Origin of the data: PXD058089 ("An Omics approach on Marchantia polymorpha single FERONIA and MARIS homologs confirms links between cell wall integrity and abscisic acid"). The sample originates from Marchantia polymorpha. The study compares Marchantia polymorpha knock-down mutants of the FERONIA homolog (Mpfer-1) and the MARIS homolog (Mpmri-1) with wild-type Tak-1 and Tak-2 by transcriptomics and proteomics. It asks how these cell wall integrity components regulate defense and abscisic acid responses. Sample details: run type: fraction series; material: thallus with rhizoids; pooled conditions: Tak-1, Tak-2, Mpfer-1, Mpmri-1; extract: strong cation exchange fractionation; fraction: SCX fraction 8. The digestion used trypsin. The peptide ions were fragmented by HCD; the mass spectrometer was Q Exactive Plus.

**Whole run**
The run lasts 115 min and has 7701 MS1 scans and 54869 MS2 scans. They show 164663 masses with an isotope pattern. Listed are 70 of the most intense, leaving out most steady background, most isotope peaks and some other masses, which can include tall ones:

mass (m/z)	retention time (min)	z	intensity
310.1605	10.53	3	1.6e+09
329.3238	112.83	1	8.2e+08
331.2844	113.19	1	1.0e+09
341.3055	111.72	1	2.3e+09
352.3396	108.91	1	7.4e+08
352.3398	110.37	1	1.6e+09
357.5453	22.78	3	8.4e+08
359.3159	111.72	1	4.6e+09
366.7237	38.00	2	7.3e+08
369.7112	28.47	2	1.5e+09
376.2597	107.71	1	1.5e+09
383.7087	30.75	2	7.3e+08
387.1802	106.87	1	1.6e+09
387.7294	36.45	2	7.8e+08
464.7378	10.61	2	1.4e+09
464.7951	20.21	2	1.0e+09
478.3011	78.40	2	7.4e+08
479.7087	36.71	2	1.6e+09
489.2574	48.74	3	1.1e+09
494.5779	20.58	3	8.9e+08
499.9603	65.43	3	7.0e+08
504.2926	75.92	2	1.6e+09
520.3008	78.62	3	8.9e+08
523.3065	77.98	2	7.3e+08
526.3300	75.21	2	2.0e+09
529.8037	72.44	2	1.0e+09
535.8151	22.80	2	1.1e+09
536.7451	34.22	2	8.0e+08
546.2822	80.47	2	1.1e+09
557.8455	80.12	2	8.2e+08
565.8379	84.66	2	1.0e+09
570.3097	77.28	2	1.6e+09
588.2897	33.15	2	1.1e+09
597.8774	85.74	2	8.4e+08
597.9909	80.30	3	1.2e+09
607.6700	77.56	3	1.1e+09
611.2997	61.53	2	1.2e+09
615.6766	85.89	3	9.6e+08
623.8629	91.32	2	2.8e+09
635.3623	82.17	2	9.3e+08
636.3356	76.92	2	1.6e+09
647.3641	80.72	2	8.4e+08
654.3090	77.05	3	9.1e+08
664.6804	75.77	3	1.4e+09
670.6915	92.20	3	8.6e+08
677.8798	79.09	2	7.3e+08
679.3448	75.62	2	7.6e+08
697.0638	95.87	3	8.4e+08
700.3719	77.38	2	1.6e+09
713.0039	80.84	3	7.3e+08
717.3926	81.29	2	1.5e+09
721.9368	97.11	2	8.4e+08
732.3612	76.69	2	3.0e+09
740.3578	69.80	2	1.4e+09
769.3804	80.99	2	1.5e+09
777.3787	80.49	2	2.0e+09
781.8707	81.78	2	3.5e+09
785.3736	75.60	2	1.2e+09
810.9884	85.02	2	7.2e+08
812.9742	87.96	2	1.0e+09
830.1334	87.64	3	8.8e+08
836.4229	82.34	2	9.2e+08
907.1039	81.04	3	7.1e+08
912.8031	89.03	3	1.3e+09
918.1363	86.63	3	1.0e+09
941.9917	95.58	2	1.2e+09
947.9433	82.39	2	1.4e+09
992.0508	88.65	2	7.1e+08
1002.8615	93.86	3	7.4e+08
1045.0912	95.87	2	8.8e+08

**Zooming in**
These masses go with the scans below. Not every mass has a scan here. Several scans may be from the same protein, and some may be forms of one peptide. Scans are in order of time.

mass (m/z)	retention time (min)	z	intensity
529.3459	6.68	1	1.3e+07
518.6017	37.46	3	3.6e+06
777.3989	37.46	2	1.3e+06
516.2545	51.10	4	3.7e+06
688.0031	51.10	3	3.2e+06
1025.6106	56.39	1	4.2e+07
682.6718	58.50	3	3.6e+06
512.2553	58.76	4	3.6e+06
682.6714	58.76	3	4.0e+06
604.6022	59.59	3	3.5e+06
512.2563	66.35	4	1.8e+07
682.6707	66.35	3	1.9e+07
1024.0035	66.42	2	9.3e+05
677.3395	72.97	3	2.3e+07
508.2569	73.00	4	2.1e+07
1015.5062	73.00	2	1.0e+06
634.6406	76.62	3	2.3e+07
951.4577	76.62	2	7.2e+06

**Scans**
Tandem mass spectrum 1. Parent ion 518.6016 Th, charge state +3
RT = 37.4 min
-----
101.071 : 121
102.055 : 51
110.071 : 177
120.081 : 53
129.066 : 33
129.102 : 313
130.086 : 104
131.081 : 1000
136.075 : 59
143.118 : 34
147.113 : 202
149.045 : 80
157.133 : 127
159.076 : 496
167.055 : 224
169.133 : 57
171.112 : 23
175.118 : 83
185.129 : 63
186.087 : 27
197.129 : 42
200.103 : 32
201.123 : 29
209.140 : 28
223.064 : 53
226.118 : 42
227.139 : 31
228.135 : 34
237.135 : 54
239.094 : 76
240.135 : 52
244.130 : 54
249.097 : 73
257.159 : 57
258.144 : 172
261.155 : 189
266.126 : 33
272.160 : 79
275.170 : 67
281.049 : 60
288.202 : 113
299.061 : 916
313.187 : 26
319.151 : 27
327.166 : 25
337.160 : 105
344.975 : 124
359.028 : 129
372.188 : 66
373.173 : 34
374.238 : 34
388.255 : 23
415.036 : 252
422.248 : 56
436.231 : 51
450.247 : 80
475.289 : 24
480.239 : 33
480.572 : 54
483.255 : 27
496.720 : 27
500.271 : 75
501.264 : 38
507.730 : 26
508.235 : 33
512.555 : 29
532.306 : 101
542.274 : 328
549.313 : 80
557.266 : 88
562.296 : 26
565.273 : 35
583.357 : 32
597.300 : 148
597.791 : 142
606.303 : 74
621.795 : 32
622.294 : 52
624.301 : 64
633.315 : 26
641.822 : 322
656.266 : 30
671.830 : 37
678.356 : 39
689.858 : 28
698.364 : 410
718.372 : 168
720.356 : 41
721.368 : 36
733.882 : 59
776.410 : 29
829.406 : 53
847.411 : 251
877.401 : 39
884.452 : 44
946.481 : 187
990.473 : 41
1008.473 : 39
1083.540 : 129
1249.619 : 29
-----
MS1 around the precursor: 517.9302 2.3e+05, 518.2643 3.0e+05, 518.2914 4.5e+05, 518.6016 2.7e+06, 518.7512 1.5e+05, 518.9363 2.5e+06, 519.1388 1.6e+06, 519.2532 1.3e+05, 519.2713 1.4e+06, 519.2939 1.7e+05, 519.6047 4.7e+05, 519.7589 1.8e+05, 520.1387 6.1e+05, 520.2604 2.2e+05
Candidate sequences:
1. SALAQHVEGEGSLQK, 99%
Source protein: CP-type G domain-containing protein (Mp_6g19500, A0AAF6BTU2)
Fragment matches:
- a2, 131.081
- b2, 159.076
- y13(2+), 698.364
- y10(2+), 542.274
- y12(2+), 641.822
- y1-H2O, 129.102
- y8, 847.411
- y1, 147.113
- y9, 946.481
- immonium H, 110.071
- y2-NH3, 258.144
- y7, 718.372
- y11-H2O(2+), 597.300
- y11-NH3(2+), 597.791
- y10, 1083.540
- int AL-CO, 157.133
- immonium Q, 101.071
- int AQH, 337.160
- y1-NH3, 130.086
- y5, 532.306
- int LAQH, 450.247
- b3, 272.160
- y11(2+), 606.303
- y2, 275.170
- int AL, 185.129
- y14(2+), 733.882
- y2-H2O, 257.159
- int HV, 237.135
- y8-H2O, 829.406
- int AQHV, 436.231
- immonium E, 102.055
- int QH, 266.126
- int AQ, 200.103
- int SL, 201.123
- int HV-CO, 209.140
- y12-NH3(2+), 633.315
- int LAQ, 313.187
- y4, 475.289
- y3, 388.255

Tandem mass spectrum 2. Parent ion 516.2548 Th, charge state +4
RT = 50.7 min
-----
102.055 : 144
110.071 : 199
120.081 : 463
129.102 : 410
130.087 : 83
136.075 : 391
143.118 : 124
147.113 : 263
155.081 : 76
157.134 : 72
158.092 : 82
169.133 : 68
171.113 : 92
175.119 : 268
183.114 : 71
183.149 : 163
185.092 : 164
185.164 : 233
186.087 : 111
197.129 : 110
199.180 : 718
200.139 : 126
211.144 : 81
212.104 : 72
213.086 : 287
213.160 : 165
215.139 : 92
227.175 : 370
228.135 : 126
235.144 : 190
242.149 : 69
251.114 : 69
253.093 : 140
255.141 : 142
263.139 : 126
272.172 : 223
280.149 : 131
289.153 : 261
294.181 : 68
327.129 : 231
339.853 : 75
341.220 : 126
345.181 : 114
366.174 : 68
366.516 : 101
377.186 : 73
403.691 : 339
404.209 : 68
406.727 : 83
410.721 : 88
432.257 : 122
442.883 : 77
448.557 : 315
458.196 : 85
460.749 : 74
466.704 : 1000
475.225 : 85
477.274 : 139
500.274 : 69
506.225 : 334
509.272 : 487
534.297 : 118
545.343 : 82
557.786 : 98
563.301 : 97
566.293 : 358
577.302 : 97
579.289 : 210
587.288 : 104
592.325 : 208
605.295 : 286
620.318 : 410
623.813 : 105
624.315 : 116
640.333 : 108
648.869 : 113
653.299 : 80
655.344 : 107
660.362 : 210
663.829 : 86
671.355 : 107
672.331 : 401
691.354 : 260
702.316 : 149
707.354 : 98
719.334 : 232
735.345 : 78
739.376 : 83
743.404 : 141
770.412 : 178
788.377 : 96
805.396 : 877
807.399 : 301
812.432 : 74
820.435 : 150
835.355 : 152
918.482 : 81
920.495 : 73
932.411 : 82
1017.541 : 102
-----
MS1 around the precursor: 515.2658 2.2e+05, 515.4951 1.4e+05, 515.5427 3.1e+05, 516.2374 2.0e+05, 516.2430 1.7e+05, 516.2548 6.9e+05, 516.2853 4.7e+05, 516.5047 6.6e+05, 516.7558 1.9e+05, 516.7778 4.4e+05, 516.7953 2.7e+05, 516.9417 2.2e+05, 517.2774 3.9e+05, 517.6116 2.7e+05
Candidate sequences:
1. KTM(ox)EVNPDNPIM(ox)DELRK, 99%
Source protein: Histidine kinase/HSP90-like ATPase domain-containing protein (AXG93_4689s1050, A0A176WK91)
Fragment matches:
- y8(2+), 509.272
- y1-H2O, 129.102
- y11(2+), 672.331
- y9(2+), 566.293
- b4, 506.225
- y11(3+), 448.557
- y6, 807.399
- b5, 605.295
- y1, 147.113
- b6, 719.334
- int NPD, 327.129
- y5, 660.362
- b6-NH3, 702.316
- immonium E, 102.055
- y6-CH4SO, 743.404
- y8-CH4SO(2+), 477.274
- y3-NH3(2+), 200.139
- y9-CH4SO(2+), 534.297
- y10(2+) isotope, 624.315
- y11-CH4SO(2+), 640.333
- b6-CH4SO, 655.344
- y10(2+), 623.813
- b5-H2O, 587.288
- y8, 1017.541
- y9-NH3(2+), 557.786
- a5, 577.302
- y11-NH3(2+), 663.829
- y1-NH3, 130.087
- y4, 545.343
- y8(3+), 339.853
- y7(2+), 460.749
- b3, 377.186
- y7, 920.495
- y8-H2O(2+), 500.274
- y6(2+), 404.209
Probable second peptide in the scan: LLNAGMSVAR/2 at m/z 516.29, with y1 175.119, b2 227.175, b3 341.220, y4 432.257, y6 620.318, y7 691.354, y8 805.396, y9 918.482

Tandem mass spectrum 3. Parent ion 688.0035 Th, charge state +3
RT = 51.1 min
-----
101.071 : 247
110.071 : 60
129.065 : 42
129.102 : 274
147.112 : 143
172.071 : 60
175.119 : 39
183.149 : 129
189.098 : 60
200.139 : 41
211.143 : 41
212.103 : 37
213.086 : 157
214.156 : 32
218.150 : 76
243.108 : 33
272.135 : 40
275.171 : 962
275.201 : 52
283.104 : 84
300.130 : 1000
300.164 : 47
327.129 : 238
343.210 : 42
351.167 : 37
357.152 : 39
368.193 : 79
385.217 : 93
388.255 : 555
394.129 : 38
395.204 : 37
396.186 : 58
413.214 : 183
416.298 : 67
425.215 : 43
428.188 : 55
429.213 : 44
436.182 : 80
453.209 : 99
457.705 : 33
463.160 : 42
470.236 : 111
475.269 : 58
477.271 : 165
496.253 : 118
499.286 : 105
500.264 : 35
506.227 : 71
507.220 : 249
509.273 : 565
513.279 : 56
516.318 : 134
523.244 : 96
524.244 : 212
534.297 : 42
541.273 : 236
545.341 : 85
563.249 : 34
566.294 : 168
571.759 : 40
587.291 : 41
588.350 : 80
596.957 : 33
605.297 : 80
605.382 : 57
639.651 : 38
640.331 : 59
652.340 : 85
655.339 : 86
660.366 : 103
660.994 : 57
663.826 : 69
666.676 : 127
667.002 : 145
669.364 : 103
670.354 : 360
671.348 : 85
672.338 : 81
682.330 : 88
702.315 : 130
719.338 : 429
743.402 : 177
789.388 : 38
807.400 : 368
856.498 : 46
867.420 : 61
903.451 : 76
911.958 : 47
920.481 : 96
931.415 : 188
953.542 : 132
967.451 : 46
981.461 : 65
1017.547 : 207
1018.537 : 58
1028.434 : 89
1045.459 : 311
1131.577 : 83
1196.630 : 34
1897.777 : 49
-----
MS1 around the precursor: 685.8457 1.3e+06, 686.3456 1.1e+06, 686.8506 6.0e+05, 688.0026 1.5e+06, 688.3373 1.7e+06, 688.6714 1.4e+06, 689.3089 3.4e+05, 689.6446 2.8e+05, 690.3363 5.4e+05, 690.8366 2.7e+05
Same neutral mass as scan 2, at another charge and at about the same time. Recurring here: scan 2's y4, y5, y6, y7, y8, y8(2+), y9(2+) and y11(2+).
Candidate sequences:
1. KTM(ox)EVNPDNPIM(ox)DELRK, 99%
Source protein: Histidine kinase/HSP90-like ATPase domain-containing protein (AXG93_4689s1050, A0A176WK91)
Fragment matches:
- y8(2+), 509.273
- b6, 719.338
- y6, 807.400
- b9, 1045.459
- y1-H2O, 129.102
- int NPD, 327.129
- y8, 1017.547
- b8, 931.415
- y6-CH4SO, 743.402
- y9(2+), 566.294
- y8-CH4SO(2+), 477.271
- y1, 147.112
- y8-CH4SO, 953.542
- b6-NH3, 702.315
- y5, 660.366
- y7, 920.481
- b9-NH3, 1028.434
- p-NH3(3+), 682.330
- b6-CH4SO, 655.339
- y4, 545.341
- y9, 1131.577
- y11(2+), 672.338
- b5, 605.297
- y7-NH3, 903.451
- b4, 506.227
- y11-NH3(2+), 663.826
- y3, 416.298
- b9-CH4SO, 981.461
- b8-CH4SO, 867.420
- b3(2+), 189.098
- y11-CH4SO(2+), 640.331
- y16(2+), 967.451
- y9-CH4SO(2+), 534.297
- y3-NH3(2+), 200.139
- b5-H2O, 587.291
- b10(2+), 571.759
- y6-H2O, 789.388
- b6-H2O(2+), 351.167
- y6-H2O(2+), 395.204
- y8-H2O(2+), 500.264
- b10-NH3(2+), 563.249
- b8-NH3(2+), 457.705

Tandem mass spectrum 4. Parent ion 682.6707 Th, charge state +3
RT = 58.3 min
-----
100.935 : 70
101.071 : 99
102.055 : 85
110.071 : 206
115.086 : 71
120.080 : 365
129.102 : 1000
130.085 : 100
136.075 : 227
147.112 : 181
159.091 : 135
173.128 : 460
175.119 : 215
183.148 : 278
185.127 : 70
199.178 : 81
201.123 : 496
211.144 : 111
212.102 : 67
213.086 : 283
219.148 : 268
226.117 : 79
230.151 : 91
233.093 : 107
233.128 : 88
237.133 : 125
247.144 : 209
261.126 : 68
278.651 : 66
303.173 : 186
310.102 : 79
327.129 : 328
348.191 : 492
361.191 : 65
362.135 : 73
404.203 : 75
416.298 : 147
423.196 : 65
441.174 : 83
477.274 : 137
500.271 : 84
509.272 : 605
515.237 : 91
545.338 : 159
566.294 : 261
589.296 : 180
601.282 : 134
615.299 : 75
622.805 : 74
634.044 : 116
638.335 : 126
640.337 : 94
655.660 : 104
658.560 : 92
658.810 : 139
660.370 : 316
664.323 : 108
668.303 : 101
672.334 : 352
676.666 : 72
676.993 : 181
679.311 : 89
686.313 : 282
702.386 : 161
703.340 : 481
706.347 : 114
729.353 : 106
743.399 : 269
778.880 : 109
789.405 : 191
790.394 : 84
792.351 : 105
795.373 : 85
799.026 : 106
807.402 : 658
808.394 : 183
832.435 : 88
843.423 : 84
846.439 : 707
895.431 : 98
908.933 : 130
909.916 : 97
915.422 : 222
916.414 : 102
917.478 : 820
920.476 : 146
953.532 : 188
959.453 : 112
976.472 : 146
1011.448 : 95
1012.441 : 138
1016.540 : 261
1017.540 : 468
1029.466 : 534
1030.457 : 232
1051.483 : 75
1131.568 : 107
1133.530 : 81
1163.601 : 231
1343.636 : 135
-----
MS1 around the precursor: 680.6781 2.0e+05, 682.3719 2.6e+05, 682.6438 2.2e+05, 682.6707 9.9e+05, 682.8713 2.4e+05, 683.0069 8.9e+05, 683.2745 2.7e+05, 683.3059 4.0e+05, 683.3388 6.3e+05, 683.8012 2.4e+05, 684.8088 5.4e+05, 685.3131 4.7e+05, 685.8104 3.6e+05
Relative to scan 3, this peptide measures about 16.00 Da lighter. Recurring here: scan 3's y5, y6, y7, y8, y8(2+), y9, y9(2+) and y11(2+). Moved by the same mass, divided by the ion's charge: that scan's b5 to 589.296, b6 to 703.340, b8 to 915.422, b9 to 1029.466, y16(2+) to 959.453.
Candidate sequences:
1. KTMEVNPDNPIM(ox)DELRK, 99%
Source protein: Histidine kinase/HSP90-like ATPase domain-containing protein (AXG93_4689s1050, A0A176WK91)
Fragment matches:
- y1-H2O, 129.102
- y6, 807.402
- y8(2+), 509.272
- b9, 1029.466
- b6, 703.340
- y8, 1017.540
- y11(2+), 672.334
- int NPD, 327.129
- y5, 660.370
- b6-NH3, 686.313
- y6-CH4SO, 743.399
- y9(2+), 566.294
- b8, 915.422
- y6-H2O, 789.405
- y1, 147.112
- p-NH3(3+), 676.993
- b5, 589.296
- y4, 545.338
- y3, 416.298
- y7, 920.476
- b9-NH3, 1012.441
- y8-CH4SO(2+), 477.274
- y11, 1343.636
- y15(2+), 908.933
- y16(2+), 959.453
- y13(2+), 778.880
- y9, 1131.568
- y12(2+), 729.353
- y1-NH3, 130.085
- b9-H2O, 1011.448
- y11-CH4SO(2+), 640.337
- b2, 230.151
- b9(2+), 515.237
- immonium E, 102.055
- y14(2+), 843.423
- y8-H2O(2+), 500.271
- int NPDN, 441.174
- y10-NH3(2+), 615.299
- y6(2+), 404.203
- int TME, 362.135
- p-H2O(3+), 676.666
- b3, 361.191

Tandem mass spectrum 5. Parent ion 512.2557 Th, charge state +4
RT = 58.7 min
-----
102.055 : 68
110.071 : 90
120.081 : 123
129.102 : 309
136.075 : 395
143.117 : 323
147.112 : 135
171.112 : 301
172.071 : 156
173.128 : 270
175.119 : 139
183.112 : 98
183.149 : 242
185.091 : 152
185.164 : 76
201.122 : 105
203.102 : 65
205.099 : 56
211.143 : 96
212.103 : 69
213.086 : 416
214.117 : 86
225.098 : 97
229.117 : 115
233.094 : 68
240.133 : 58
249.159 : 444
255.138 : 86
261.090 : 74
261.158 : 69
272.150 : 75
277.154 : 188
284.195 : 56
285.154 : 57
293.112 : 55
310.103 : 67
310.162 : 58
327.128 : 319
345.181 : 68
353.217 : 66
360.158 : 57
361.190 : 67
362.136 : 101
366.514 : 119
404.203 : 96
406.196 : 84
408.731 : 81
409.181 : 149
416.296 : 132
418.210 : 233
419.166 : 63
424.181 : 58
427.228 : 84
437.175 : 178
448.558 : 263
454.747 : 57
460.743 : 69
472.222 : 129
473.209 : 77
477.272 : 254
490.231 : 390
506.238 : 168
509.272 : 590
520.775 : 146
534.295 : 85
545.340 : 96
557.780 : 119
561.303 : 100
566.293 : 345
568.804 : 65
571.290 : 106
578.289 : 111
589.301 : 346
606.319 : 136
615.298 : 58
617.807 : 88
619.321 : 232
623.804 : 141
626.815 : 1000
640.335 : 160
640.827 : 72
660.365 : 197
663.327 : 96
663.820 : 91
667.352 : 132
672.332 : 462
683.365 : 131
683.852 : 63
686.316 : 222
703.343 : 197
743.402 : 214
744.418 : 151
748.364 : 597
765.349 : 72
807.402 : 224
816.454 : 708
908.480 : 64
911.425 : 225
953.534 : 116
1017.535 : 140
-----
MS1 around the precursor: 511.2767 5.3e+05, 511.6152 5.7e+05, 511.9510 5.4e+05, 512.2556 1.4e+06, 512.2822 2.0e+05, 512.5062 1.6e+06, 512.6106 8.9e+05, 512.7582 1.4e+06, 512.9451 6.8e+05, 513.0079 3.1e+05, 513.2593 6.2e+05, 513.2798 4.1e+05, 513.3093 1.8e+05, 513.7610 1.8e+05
Same neutral mass as scan 4, in a different charge state and at about the same time. Recurring here: scan 4's y4, y5, y6, y6(2+), y8, y8(2+), y9(2+) and y11(2+).
Candidate sequences:
1. KTMEVNPDNPIM(ox)DELRK, 99%
Source protein: Histidine kinase/HSP90-like ATPase domain-containing protein (AXG93_4689s1050, A0A176WK91)
Fragment matches:
- y8(2+), 509.272
- y11(2+), 672.332
- b4, 490.231
- b5, 589.301
- y9(2+), 566.293
- int NPD, 327.128
- y1-H2O, 129.102
- y11(3+), 448.558
- y8-CH4SO(2+), 477.272
- y6, 807.402
- b6-NH3, 686.316
- y6-CH4SO, 743.402
- b6, 703.343
- y5, 660.365
- y11-CH4SO(2+), 640.335
- y10(2+), 623.804
- y8, 1017.535
- y1, 147.112
- y3, 416.296
- b4-H2O, 472.222
- y9-NH3(2+), 557.780
- y8-CH4SO, 953.534
- b5-H2O, 571.290
- int TME, 362.136
- a5, 561.303
- y4, 545.340
- y6(2+), 404.203
- y11-H2O(2+), 663.327
- y11-NH3(2+), 663.820
- y9-CH4SO(2+), 534.295
- b4-NH3, 473.209
- y7(2+), 460.743
- immonium E, 102.055
- b3, 361.190
- int PDNP, 424.181
- y10-NH3(2+), 615.298
- int MEV, 360.158

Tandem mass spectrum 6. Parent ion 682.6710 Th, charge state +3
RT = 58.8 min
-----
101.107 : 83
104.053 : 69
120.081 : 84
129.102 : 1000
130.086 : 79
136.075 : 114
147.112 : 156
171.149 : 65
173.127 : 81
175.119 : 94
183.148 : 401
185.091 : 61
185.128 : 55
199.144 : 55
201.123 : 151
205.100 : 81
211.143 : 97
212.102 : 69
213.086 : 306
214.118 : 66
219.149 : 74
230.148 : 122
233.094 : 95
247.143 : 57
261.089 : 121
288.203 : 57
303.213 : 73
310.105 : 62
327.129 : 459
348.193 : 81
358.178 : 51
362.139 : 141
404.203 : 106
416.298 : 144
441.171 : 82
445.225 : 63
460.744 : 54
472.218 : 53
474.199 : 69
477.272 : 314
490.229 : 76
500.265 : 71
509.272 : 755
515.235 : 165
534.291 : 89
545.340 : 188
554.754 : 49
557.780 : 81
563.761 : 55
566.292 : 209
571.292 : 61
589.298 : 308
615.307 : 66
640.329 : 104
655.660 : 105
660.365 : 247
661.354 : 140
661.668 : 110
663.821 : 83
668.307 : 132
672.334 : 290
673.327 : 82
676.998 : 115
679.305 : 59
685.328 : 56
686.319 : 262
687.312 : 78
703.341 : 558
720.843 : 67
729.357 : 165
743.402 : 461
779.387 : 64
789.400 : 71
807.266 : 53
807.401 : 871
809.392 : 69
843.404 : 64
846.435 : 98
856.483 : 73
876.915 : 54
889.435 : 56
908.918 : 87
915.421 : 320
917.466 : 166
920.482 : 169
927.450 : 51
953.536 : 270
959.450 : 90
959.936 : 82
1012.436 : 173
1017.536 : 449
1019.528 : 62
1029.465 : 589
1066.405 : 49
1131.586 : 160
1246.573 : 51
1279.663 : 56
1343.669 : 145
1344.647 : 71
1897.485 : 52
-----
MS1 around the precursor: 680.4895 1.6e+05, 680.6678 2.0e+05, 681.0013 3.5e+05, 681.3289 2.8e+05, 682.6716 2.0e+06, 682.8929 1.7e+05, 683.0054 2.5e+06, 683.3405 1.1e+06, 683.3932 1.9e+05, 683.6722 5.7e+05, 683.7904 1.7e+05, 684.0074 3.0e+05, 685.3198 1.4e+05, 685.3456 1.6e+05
The same precursor as scan 4. The peaks in common include scan 4's y8(2+), y9, y9(2+), y11(2+), y12(2+), y14(2+), y15(2+) and y16(2+).
Candidate sequences:
1. KTMEVNPDNPIM(ox)DELRK, 99%
Source protein: Histidine kinase/HSP90-like ATPase domain-containing protein (AXG93_4689s1050, A0A176WK91)
Fragment matches:
- y1-H2O, 129.102
- y6, 807.401
- y8(2+), 509.272
- b9, 1029.465
- b6, 703.341
- y6-CH4SO, 743.402
- int NPD, 327.129
- y8, 1017.536
- int PI-CO, 183.148
- b8, 915.421
- y8-CH4SO(2+), 477.272
- b5, 589.298
- int PD, 213.086
- y11(2+), 672.334
- y8-CH4SO, 953.536
- b6-NH3, 686.319
- y5, 660.365
- y9(2+), 566.292
- y4, 545.340
- b9-NH3, 1012.436
- y7, 920.482
- y12(2+), 729.357
- b9(2+), 515.235
- y9, 1131.586
- y1, 147.112
- y11, 1343.669
- y3, 416.298
- int TME, 362.139
- b2, 230.148
- int ME, 261.089
- p-NH3(3+), 676.998
- y6(2+), 404.203
- y11-CH4SO(2+), 640.329
- int PI, 211.143
- int TM, 233.094
- y16(2+), 959.450
- y9-CH4SO(2+), 534.291
- y15(2+), 908.918
- y11-NH3(2+), 663.821
- a1, 101.107
- int NPDN, 441.171
- int TM-CO, 205.100
- y9-NH3(2+), 557.780
- y1-NH3, 130.086
- b4, 490.229
- y7-CH4SO, 856.483
- y2, 303.213
- y8-H2O(2+), 500.265
- int NP, 212.102
- immonium M, 104.053
- int MEVN, 474.199
- y12-NH3(2+), 720.843
- int VN, 214.118
- y14(2+), 843.404
- b5-H2O, 571.292
- int PD-CO, 185.091
- b6-H2O, 685.328
- y11-CH4SO, 1279.663
- b10(2+), 563.761
- y7(2+), 460.744
- b4-H2O, 472.218
- y16-CH4SO(2+), 927.450
- int PIM(ox), 358.178
- b10-H2O(2+), 554.754

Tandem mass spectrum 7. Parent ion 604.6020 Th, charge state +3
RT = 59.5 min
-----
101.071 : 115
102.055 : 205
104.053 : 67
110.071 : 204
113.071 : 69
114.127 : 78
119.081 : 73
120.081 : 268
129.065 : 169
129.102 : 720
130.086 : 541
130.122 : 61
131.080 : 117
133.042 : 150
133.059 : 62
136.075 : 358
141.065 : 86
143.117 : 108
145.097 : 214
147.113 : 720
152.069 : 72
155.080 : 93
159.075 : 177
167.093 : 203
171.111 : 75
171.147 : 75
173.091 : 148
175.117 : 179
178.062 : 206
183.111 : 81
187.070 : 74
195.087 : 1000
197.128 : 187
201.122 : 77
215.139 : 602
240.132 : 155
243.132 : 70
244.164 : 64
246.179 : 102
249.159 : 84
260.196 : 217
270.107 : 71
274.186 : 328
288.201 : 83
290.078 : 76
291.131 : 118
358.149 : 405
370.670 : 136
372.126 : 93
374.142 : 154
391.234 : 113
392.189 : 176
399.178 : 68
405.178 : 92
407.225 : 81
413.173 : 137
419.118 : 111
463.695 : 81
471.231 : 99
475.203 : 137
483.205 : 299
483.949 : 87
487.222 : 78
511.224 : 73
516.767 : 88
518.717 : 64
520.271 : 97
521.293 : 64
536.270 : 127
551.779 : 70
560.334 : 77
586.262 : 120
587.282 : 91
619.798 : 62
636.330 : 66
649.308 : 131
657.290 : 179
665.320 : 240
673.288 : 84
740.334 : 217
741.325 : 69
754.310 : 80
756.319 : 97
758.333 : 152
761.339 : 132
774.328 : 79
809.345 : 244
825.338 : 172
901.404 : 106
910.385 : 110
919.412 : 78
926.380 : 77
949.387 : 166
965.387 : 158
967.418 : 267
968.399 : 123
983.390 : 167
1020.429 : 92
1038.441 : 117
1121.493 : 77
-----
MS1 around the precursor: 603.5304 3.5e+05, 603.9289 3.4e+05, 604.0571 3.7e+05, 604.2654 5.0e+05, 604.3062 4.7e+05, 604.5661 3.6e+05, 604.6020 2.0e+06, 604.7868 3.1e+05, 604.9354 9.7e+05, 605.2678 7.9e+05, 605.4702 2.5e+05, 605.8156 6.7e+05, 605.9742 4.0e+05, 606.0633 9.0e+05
Candidate sequences: no peptide assigned

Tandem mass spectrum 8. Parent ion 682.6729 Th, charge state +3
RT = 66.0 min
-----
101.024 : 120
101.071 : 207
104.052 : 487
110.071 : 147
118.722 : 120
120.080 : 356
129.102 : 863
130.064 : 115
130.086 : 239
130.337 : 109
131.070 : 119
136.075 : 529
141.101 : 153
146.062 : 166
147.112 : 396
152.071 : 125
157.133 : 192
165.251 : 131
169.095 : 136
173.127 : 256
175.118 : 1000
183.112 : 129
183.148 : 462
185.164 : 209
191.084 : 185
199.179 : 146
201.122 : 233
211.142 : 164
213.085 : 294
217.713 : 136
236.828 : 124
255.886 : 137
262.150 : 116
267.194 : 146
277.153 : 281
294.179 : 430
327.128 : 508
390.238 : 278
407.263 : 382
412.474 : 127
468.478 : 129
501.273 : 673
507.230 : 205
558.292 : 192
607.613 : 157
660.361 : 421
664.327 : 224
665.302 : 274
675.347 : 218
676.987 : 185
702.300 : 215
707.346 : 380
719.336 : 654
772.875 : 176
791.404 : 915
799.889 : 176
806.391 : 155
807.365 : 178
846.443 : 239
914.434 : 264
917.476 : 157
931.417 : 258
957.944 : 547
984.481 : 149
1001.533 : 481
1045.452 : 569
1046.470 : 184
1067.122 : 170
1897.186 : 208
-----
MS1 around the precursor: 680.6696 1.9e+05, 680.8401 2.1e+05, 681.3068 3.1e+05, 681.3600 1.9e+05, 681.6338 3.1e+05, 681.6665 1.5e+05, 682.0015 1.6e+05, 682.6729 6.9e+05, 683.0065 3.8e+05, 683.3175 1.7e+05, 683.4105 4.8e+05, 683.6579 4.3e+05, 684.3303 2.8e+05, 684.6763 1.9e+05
Compared with scan 3, the neutral mass is about 15.99 Da lighter. The peaks in common include that scan's b6, b8, b9, y1 and y5. Shifted by that mass, divided by the ion's charge: that scan's y6 to 791.404, y8 to 1001.533, y8(2+) to 501.273, y9(2+) to 558.292, y11(2+) to 664.327.
Candidate sequences:
1. KTM(ox)EVNPDNPIMDELRK, 90%
Source protein: Histidine kinase/HSP90-like ATPase domain-containing protein (AXG93_4689s1050, A0A176WK91)
Fragment matches:
- y6, 791.404
- y1-H2O, 129.102
- y8(2+), 501.273
- b6, 719.336
- b9, 1045.452
- int NPD, 327.128
- immonium M, 104.052
- y8, 1001.533
- y5, 660.361
- y1, 147.112
- b8, 931.417
- y1-NH3, 130.086
- y11(2+), 664.327
- b6-NH3, 702.300
- y9(2+), 558.292
- p-NH3(3+), 676.987

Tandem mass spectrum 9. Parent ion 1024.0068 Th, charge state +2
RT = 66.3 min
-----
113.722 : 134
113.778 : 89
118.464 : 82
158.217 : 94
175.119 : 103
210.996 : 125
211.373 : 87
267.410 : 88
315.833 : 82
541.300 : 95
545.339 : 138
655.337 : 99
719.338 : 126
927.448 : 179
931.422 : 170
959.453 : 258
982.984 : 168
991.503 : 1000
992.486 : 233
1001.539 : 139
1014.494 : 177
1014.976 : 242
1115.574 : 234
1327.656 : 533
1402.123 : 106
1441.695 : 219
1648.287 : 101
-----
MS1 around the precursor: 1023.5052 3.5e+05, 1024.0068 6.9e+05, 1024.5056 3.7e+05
Candidate sequences:
1. KTM(ox)EVNPDNPIMDELRK via the M+1 peak, 90%
Source protein: Histidine kinase/HSP90-like ATPase domain-containing protein (AXG93_4689s1050, A0A176WK91)
Fragment matches:
- p-CH4SO(2+), 991.503
- y11, 1327.656
- y16(2+), 959.453
- p-NH3(2+), 1014.976
- y9, 1115.574
- y12, 1441.695
- y16-CH4SO(2+), 927.448
- p-H2O(2+), 1014.494
- b8, 931.422
- y8, 1001.539
- y4, 545.339
- b6, 719.338
- y11-H2O(2+), 655.337
- b5-CH4SO, 541.300

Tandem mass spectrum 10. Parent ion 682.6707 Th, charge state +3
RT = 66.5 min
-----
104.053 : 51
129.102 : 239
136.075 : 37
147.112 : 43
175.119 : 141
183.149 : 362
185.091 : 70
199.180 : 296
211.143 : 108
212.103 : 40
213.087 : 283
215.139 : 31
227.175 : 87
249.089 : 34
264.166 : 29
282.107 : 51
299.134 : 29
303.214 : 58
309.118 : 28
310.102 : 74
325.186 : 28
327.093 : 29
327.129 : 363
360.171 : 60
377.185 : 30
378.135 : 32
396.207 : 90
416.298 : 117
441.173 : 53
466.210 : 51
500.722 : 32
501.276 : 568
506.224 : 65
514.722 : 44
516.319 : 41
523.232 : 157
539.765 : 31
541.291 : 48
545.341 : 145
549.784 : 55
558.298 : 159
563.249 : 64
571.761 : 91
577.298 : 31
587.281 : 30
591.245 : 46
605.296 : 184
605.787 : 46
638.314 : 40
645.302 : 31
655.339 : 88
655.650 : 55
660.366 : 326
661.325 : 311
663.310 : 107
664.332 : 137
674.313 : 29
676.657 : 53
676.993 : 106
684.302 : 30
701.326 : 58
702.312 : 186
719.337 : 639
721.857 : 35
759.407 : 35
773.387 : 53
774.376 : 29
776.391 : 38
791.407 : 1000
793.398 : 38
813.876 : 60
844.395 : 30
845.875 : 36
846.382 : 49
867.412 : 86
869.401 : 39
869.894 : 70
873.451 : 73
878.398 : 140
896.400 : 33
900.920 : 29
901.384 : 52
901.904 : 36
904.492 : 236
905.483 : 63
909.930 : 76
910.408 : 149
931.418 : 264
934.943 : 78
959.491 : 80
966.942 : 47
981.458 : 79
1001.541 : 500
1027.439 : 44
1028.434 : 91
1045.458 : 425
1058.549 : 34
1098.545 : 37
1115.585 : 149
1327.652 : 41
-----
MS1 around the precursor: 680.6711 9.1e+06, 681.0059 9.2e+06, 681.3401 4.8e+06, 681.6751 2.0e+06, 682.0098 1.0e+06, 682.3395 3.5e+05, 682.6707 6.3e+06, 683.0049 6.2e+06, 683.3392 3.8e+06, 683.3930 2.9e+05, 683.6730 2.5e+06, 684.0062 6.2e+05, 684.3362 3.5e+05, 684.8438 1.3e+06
Same precursor as scan 4, but 8 min later. A modification may sit on another residue here, which would move the fragments between the two sites. The peaks in common include that scan's y1, y3, y4 and y5.
Candidate sequences:
1. KTM(ox)EVNPDNPIMDELRK, 99%
Source protein: Histidine kinase/HSP90-like ATPase domain-containing protein (AXG93_4689s1050, A0A176WK91)
Fragment matches:
- y6, 791.407
- b6, 719.337
- y8(2+), 501.276
- y8, 1001.541
- b9, 1045.458
- int NPD, 327.129
- int PI-CO, 183.149
- y5, 660.366
- int PD, 213.087
- b8, 931.418
- y1-H2O, 129.102
- y7, 904.492
- b6-NH3, 702.312
- b5, 605.296
- y9(2+), 558.298
- b9(2+), 523.232
- y9, 1115.585
- y4, 545.341
- y11(2+), 664.332
- y3, 416.298
- int PI, 211.143
- p-NH3(3+), 676.993
- b9-NH3, 1028.434
- b10(2+), 571.761
- y6(2+), 396.207
- y11-H2O(2+), 655.339
- b9-CH4SO, 981.458
- int PD-CO, 185.091
- b4, 506.224
- b10-NH3(2+), 563.249
- b6(2+), 360.171
- y2, 303.214
- b6-H2O, 701.326
- y9-NH3(2+), 549.784
- y6-H2O, 773.387
- int NPDN, 441.173
- immonium M, 104.053
- b8(2+), 466.210
- b9-H2O, 1027.439
- b9-NH3(2+), 514.722
- y1, 147.112
- y11, 1327.652
- int NP, 212.103
- int TM(ox), 249.089
- int TM(ox)E, 378.135
- a5, 577.298
- b5-H2O, 587.281
- b3, 377.185
- y6-NH3, 774.376
- y4-H2O(2+), 264.166
- int NPI, 325.186

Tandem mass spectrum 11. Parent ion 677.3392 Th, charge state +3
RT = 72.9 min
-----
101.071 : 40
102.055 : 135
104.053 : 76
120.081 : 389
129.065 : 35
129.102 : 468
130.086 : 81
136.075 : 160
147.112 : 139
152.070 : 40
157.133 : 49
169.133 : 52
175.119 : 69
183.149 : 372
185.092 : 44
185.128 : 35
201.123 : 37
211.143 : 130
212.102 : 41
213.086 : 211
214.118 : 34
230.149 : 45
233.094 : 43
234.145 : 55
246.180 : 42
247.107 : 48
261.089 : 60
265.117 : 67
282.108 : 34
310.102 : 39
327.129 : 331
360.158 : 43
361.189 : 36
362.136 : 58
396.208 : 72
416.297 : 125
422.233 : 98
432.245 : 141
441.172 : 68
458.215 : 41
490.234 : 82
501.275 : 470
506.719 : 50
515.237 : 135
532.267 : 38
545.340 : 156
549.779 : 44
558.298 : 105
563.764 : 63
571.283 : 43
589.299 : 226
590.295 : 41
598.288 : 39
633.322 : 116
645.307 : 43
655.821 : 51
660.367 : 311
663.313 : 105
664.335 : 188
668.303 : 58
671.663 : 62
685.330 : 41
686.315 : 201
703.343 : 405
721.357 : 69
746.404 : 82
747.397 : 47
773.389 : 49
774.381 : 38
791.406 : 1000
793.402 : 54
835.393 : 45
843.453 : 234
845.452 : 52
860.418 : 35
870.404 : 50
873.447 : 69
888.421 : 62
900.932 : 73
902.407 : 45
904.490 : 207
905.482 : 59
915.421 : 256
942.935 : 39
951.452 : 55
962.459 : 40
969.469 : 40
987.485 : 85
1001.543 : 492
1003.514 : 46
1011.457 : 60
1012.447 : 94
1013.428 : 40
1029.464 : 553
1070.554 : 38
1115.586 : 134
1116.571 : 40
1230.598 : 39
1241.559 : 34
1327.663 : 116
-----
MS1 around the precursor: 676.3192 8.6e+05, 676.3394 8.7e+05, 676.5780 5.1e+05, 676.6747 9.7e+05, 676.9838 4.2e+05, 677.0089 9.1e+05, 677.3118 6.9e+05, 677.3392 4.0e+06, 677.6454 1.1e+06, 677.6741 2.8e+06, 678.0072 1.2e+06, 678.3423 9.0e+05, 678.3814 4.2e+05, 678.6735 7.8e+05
Compared with scan 4, this peptide measures about 15.99 Da lighter. Shared peaks include that scan's b6, b8, b9, b9(2+), y1, y3, y4 and y5. Shifted by that mass, divided by the ion's charge: scan 4's y6 to 791.406, y6(2+) to 396.208, y7 to 904.490, y8 to 1001.543, y8(2+) to 501.275.
Candidate sequences:
1. KTMEVNPDNPIMDELRK, 99%
Source protein: Histidine kinase/HSP90-like ATPase domain-containing protein (AXG93_4689s1050, A0A176WK91)
Fragment matches:
- y6, 791.406
- b9, 1029.464
- y8, 1001.543
- y8(2+), 501.275
- y1-H2O, 129.102
- b6, 703.343
- int PI-CO, 183.149
- int NPD, 327.129
- y5, 660.367
- b8, 915.421
- b5, 589.299
- int PD, 213.086
- y7, 904.490
- b6-NH3, 686.315
- y11(2+), 664.335
- y4, 545.340
- y1, 147.112
- b9(2+), 515.237
- immonium E, 102.055
- y9, 1115.586
- int PI, 211.143
- y3, 416.297
- y11, 1327.663
- y9(2+), 558.298
- b9-NH3, 1012.447
- b4, 490.234
- y1-NH3, 130.086
- immonium M, 104.053
- y15(2+), 900.932
- y6(2+), 396.208
- y12(2+), 721.357
- int NPDN, 441.172
- b10(2+), 563.764
- p-NH3(3+), 671.663
- b9-H2O, 1011.457
- int ME, 261.089
- int PDNPIM, 668.303
- int TME, 362.136
- y16(2+), 951.452
- y11-NH3(2+), 655.821
- b9-NH3(2+), 506.719
- y6-H2O, 773.389
- b2, 230.149
- y9-NH3(2+), 549.779
- int PD-CO, 185.092
- int TM, 233.094
- int MEV, 360.158
- int NP, 212.102
- b6-H2O, 685.330
- b8(2+), 458.215
- y16-NH3(2+), 942.935
- y6-NH3, 774.381
- b3, 361.189
- int VN, 214.118

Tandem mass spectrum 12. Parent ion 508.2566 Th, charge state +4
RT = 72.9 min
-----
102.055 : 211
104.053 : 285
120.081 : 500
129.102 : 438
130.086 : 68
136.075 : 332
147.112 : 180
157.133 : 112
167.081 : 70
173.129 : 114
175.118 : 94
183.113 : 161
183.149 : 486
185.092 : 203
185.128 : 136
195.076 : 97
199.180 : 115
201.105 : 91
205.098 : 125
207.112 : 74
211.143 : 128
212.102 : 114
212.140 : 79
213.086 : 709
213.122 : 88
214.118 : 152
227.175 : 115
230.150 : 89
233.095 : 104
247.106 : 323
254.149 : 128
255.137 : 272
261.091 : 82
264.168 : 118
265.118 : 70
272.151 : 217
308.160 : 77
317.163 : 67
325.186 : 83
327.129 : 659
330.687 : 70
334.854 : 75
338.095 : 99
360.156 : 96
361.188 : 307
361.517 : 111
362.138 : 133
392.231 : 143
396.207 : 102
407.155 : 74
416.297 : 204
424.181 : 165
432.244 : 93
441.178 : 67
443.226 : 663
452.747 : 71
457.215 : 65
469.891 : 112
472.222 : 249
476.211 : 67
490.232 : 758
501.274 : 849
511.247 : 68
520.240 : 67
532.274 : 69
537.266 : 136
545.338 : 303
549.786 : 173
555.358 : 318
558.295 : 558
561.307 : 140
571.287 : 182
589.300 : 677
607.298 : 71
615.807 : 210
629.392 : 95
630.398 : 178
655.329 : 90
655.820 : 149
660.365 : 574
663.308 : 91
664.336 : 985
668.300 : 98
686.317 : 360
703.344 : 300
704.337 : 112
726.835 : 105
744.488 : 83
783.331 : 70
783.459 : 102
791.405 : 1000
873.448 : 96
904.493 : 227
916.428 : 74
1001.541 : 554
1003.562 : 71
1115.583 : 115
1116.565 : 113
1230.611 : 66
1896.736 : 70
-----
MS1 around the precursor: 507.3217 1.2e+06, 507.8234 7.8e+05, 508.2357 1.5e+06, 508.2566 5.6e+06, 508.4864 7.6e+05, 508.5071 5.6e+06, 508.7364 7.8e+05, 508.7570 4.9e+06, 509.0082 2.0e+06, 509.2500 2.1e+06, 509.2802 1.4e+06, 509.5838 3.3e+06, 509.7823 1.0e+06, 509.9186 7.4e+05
The same neutral mass as scan 11, at another charge and at about the same time. Recurring here: that scan's y6, y6(2+), y7, y8, y8(2+), y9, y9(2+) and y11(2+).
Candidate sequences:
1. KTMEVNPDNPIMDELRK, 99%
Source protein: Histidine kinase/HSP90-like ATPase domain-containing protein (AXG93_4689s1050, A0A176WK91)
Fragment matches:
- y6, 791.405
- y11(2+), 664.336
- y8(2+), 501.274
- b4, 490.232
- int PD, 213.086
- b5, 589.300
- y11(3+), 443.226
- int NPD, 327.129
- y5, 660.365
- y9(2+), 558.295
- y8, 1001.541
- int PI-CO, 183.149
- y1-H2O, 129.102
- b6-NH3, 686.317
- b3, 361.188
- y4, 545.338
- b6, 703.344
- immonium M, 104.053
- b4-H2O, 472.222
- y7, 904.493
- immonium E, 102.055
- y10(2+), 615.807
- y3, 416.297
- int PD-CO, 185.092
- b5-H2O, 571.287
- y1, 147.112
- y9-NH3(2+), 549.786
- int PDNP, 424.181
- int VN, 214.118
- y11-NH3(2+), 655.820
- a5, 561.307
- int PDNPI, 537.266
- int TME, 362.138
- int PI, 211.143
- int TM-CO, 205.098
- y4-H2O(2+), 264.168
- y9, 1115.583
- int NP, 212.102
- int TM, 233.095
- y6(2+), 396.207
- int PDNPIM, 668.300
- int MEV, 360.156
- y11-H2O(2+), 655.329
- b2, 230.150
- b2-NH3, 213.122
- int NPI, 325.186
- int ME, 261.091
- b2-H2O, 212.140
- y7(2+), 452.747
- y10-NH3(2+), 607.298
- y5(2+), 330.687
- y1-NH3, 130.086
- y10, 1230.611

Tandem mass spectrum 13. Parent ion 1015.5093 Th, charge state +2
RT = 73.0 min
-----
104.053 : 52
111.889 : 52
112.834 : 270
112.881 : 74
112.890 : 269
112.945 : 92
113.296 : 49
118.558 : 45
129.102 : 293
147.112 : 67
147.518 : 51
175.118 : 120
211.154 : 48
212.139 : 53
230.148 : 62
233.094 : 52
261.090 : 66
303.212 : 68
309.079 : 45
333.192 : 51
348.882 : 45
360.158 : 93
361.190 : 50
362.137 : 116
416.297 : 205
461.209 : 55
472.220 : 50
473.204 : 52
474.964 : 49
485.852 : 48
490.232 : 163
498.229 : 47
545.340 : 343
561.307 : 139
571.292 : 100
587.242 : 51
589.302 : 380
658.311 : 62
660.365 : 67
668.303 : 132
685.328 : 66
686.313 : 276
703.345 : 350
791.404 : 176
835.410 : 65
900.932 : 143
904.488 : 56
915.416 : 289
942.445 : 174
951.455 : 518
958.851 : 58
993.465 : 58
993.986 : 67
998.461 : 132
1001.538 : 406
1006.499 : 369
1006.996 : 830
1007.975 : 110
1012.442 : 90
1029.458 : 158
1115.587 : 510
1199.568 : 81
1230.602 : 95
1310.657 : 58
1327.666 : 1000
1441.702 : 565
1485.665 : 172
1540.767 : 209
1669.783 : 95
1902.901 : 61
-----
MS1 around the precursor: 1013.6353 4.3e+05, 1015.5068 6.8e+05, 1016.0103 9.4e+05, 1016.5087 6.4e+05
Same neutral mass as scan 12, at another charge and at about the same time. Shared peaks include that scan's y3, y4, y5, y6, y7, y8, y9 and y10.
Candidate sequences:
1. KTMEVNPDNPIMDELRK, 99%
Source protein: Histidine kinase/HSP90-like ATPase domain-containing protein (AXG93_4689s1050, A0A176WK91)
Fragment matches:
- y11, 1327.666
- p-NH3(2+), 1006.996
- y12, 1441.702
- y16(2+), 951.455
- y9, 1115.587
- y8, 1001.538
- b5, 589.302
- p-H2O(2+), 1006.499
- b6, 703.345
- y4, 545.340
- y1-H2O, 129.102
- b8, 915.416
- b6-NH3, 686.313
- y13, 1540.767
- y3, 416.297
- y6, 791.404
- b16(2+), 942.445
- b13, 1485.665
- b4, 490.232
- b9, 1029.458
- y15(2+), 900.932
- a5, 561.307
- int PDNPIM, 668.303
- int TME, 362.137
- b5-H2O, 571.292
- y10, 1230.602
- int MEV, 360.158
- b9-NH3, 1012.442
- y2, 303.212
- y1, 147.112
- y5, 660.365
- int ME, 261.090
- b6-H2O, 685.328
- y14(2+), 835.410
- b2, 230.148
- y11-NH3, 1310.657
- y7, 904.488
- b2-H2O, 212.139
- b4-NH3, 473.204
- immonium M, 104.053
- int TM, 233.094
- a3, 333.192
- b4-H2O, 472.220
- b3, 361.190

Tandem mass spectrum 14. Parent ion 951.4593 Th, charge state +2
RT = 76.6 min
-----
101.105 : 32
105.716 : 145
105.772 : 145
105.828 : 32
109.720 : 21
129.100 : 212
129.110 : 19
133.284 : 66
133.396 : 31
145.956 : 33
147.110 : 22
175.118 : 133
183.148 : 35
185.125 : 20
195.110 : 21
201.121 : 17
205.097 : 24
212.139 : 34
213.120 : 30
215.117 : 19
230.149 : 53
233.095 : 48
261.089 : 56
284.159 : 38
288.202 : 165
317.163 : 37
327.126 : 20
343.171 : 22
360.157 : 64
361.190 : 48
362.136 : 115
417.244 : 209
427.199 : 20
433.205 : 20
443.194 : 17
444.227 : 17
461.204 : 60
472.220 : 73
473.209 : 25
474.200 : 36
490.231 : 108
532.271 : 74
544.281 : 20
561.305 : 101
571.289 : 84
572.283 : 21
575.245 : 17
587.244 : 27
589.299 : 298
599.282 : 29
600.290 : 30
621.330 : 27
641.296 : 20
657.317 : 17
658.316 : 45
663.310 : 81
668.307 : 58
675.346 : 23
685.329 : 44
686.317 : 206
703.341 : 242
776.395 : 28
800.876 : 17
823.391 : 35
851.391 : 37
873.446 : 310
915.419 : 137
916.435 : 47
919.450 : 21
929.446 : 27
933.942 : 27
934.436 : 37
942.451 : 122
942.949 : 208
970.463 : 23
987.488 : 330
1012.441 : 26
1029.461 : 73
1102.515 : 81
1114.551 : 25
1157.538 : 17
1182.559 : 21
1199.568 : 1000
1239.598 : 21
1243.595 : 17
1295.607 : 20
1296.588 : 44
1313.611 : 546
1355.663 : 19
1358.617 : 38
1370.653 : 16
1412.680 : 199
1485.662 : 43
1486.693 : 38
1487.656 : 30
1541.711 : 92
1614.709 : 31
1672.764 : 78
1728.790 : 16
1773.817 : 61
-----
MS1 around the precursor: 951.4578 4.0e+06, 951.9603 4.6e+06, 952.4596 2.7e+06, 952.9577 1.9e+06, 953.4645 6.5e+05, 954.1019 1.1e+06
Relative to scan 11, this peptide measures about 128.09 Da lighter. Recurring here: scan 11's b2, b3, b4, b5, b6, b8 and b9. Shifted by that mass: scan 11's y3 to 288.202 (y2 here), y4 to 417.244 (y3 here), y5 to 532.271 (y4 here), y6 to 663.310 (y5 here), y7 to 776.395 (y6 here).
Candidate sequences:
1. KTMEVNPDNPIMDELR, 99%
Source protein: Histidine kinase/HSP90-like ATPase domain-containing protein (AXG93_4689s1050, A0A176WK91)
Fragment matches:
- y10, 1199.568
- y11, 1313.611
- y8, 987.488
- y7, 873.446
- b5, 589.299
- b6, 703.341
- y3, 417.244
- p-NH3(2+), 942.949
- b6-NH3, 686.317
- y12, 1412.680
- y2, 288.202
- b8, 915.419
- y1, 175.118
- p-H2O(2+), 942.451
- int TME, 362.136
- b4, 490.231
- a5, 561.305
- y13, 1541.711
- b5-H2O, 571.289
- y5, 663.310
- y9, 1102.515
- y14, 1672.764
- y4, 532.271
- b9, 1029.461
- b4-H2O, 472.220
- int MEV, 360.157
- y15, 1773.817
- int TMEV, 461.204
- int PDNPIM, 668.307
- int ME, 261.089
- b2, 230.149
- int TM, 233.095
- b3, 361.190
- y11-NH3, 1296.588
- b6-H2O, 685.329
- b13, 1485.662
- int MEVN, 474.200
- b2-H2O, 212.139
- a1, 101.105
- b14, 1614.709
- b2-NH3, 213.120
- y10(2+), 600.290
- y6, 776.395
- b9-NH3, 1012.441
- b4-NH3, 473.209
- y8-NH3, 970.463
- a6, 675.346
- b11, 1239.598
- int NPD, 327.126
- y11-H2O, 1295.607

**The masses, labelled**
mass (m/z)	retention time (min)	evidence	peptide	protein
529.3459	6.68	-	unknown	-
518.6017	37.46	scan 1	SALAQHVEGEGSLQK	CP-type G domain-containing protein (A0AAF6BTU2)
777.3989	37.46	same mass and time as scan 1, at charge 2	SALAQHVEGEGSLQK	CP-type G domain-containing protein (A0AAF6BTU2)
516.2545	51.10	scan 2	KTM(ox)EVNPDNPIM(ox)DELRK	Histidine kinase/HSP90-like ATPase domain-containing protein (A0A176WK91)
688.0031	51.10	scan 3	KTM(ox)EVNPDNPIM(ox)DELRK	Histidine kinase/HSP90-like ATPase domain-containing protein (A0A176WK91)
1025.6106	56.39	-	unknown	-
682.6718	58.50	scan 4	KTMEVNPDNPIM(ox)DELRK	Histidine kinase/HSP90-like ATPase domain-containing protein (A0A176WK91)
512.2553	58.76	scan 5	KTMEVNPDNPIM(ox)DELRK	Histidine kinase/HSP90-like ATPase domain-containing protein (A0A176WK91)
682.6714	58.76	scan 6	KTMEVNPDNPIM(ox)DELRK	Histidine kinase/HSP90-like ATPase domain-containing protein (A0A176WK91)
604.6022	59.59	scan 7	unknown	-
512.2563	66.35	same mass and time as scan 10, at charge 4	KTM(ox)EVNPDNPIMDELRK	Histidine kinase/HSP90-like ATPase domain-containing protein (A0A176WK91)
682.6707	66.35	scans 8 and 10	KTM(ox)EVNPDNPIMDELRK	Histidine kinase/HSP90-like ATPase domain-containing protein (A0A176WK91)
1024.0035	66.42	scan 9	KTM(ox)EVNPDNPIMDELRK via the M+1 peak	Histidine kinase/HSP90-like ATPase domain-containing protein (A0A176WK91)
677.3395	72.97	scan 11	KTMEVNPDNPIMDELRK	Histidine kinase/HSP90-like ATPase domain-containing protein (A0A176WK91)
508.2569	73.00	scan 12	KTMEVNPDNPIMDELRK	Histidine kinase/HSP90-like ATPase domain-containing protein (A0A176WK91)
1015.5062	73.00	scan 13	KTMEVNPDNPIMDELRK	Histidine kinase/HSP90-like ATPase domain-containing protein (A0A176WK91)
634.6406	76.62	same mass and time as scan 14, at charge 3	KTMEVNPDNPIMDELR	Histidine kinase/HSP90-like ATPase domain-containing protein (A0A176WK91)
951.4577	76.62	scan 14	KTMEVNPDNPIMDELR	Histidine kinase/HSP90-like ATPase domain-containing protein (A0A176WK91)

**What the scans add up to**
- Scans 2, 3, 4, 5, 6, 8, 9, 10, 11, 12, 13 and 14: 2 peptides of Histidine kinase/HSP90-like ATPase domain-containing protein (AXG93_4689s1050, A0A176WK91). These scans cover residues 607-623 of its 703 residues.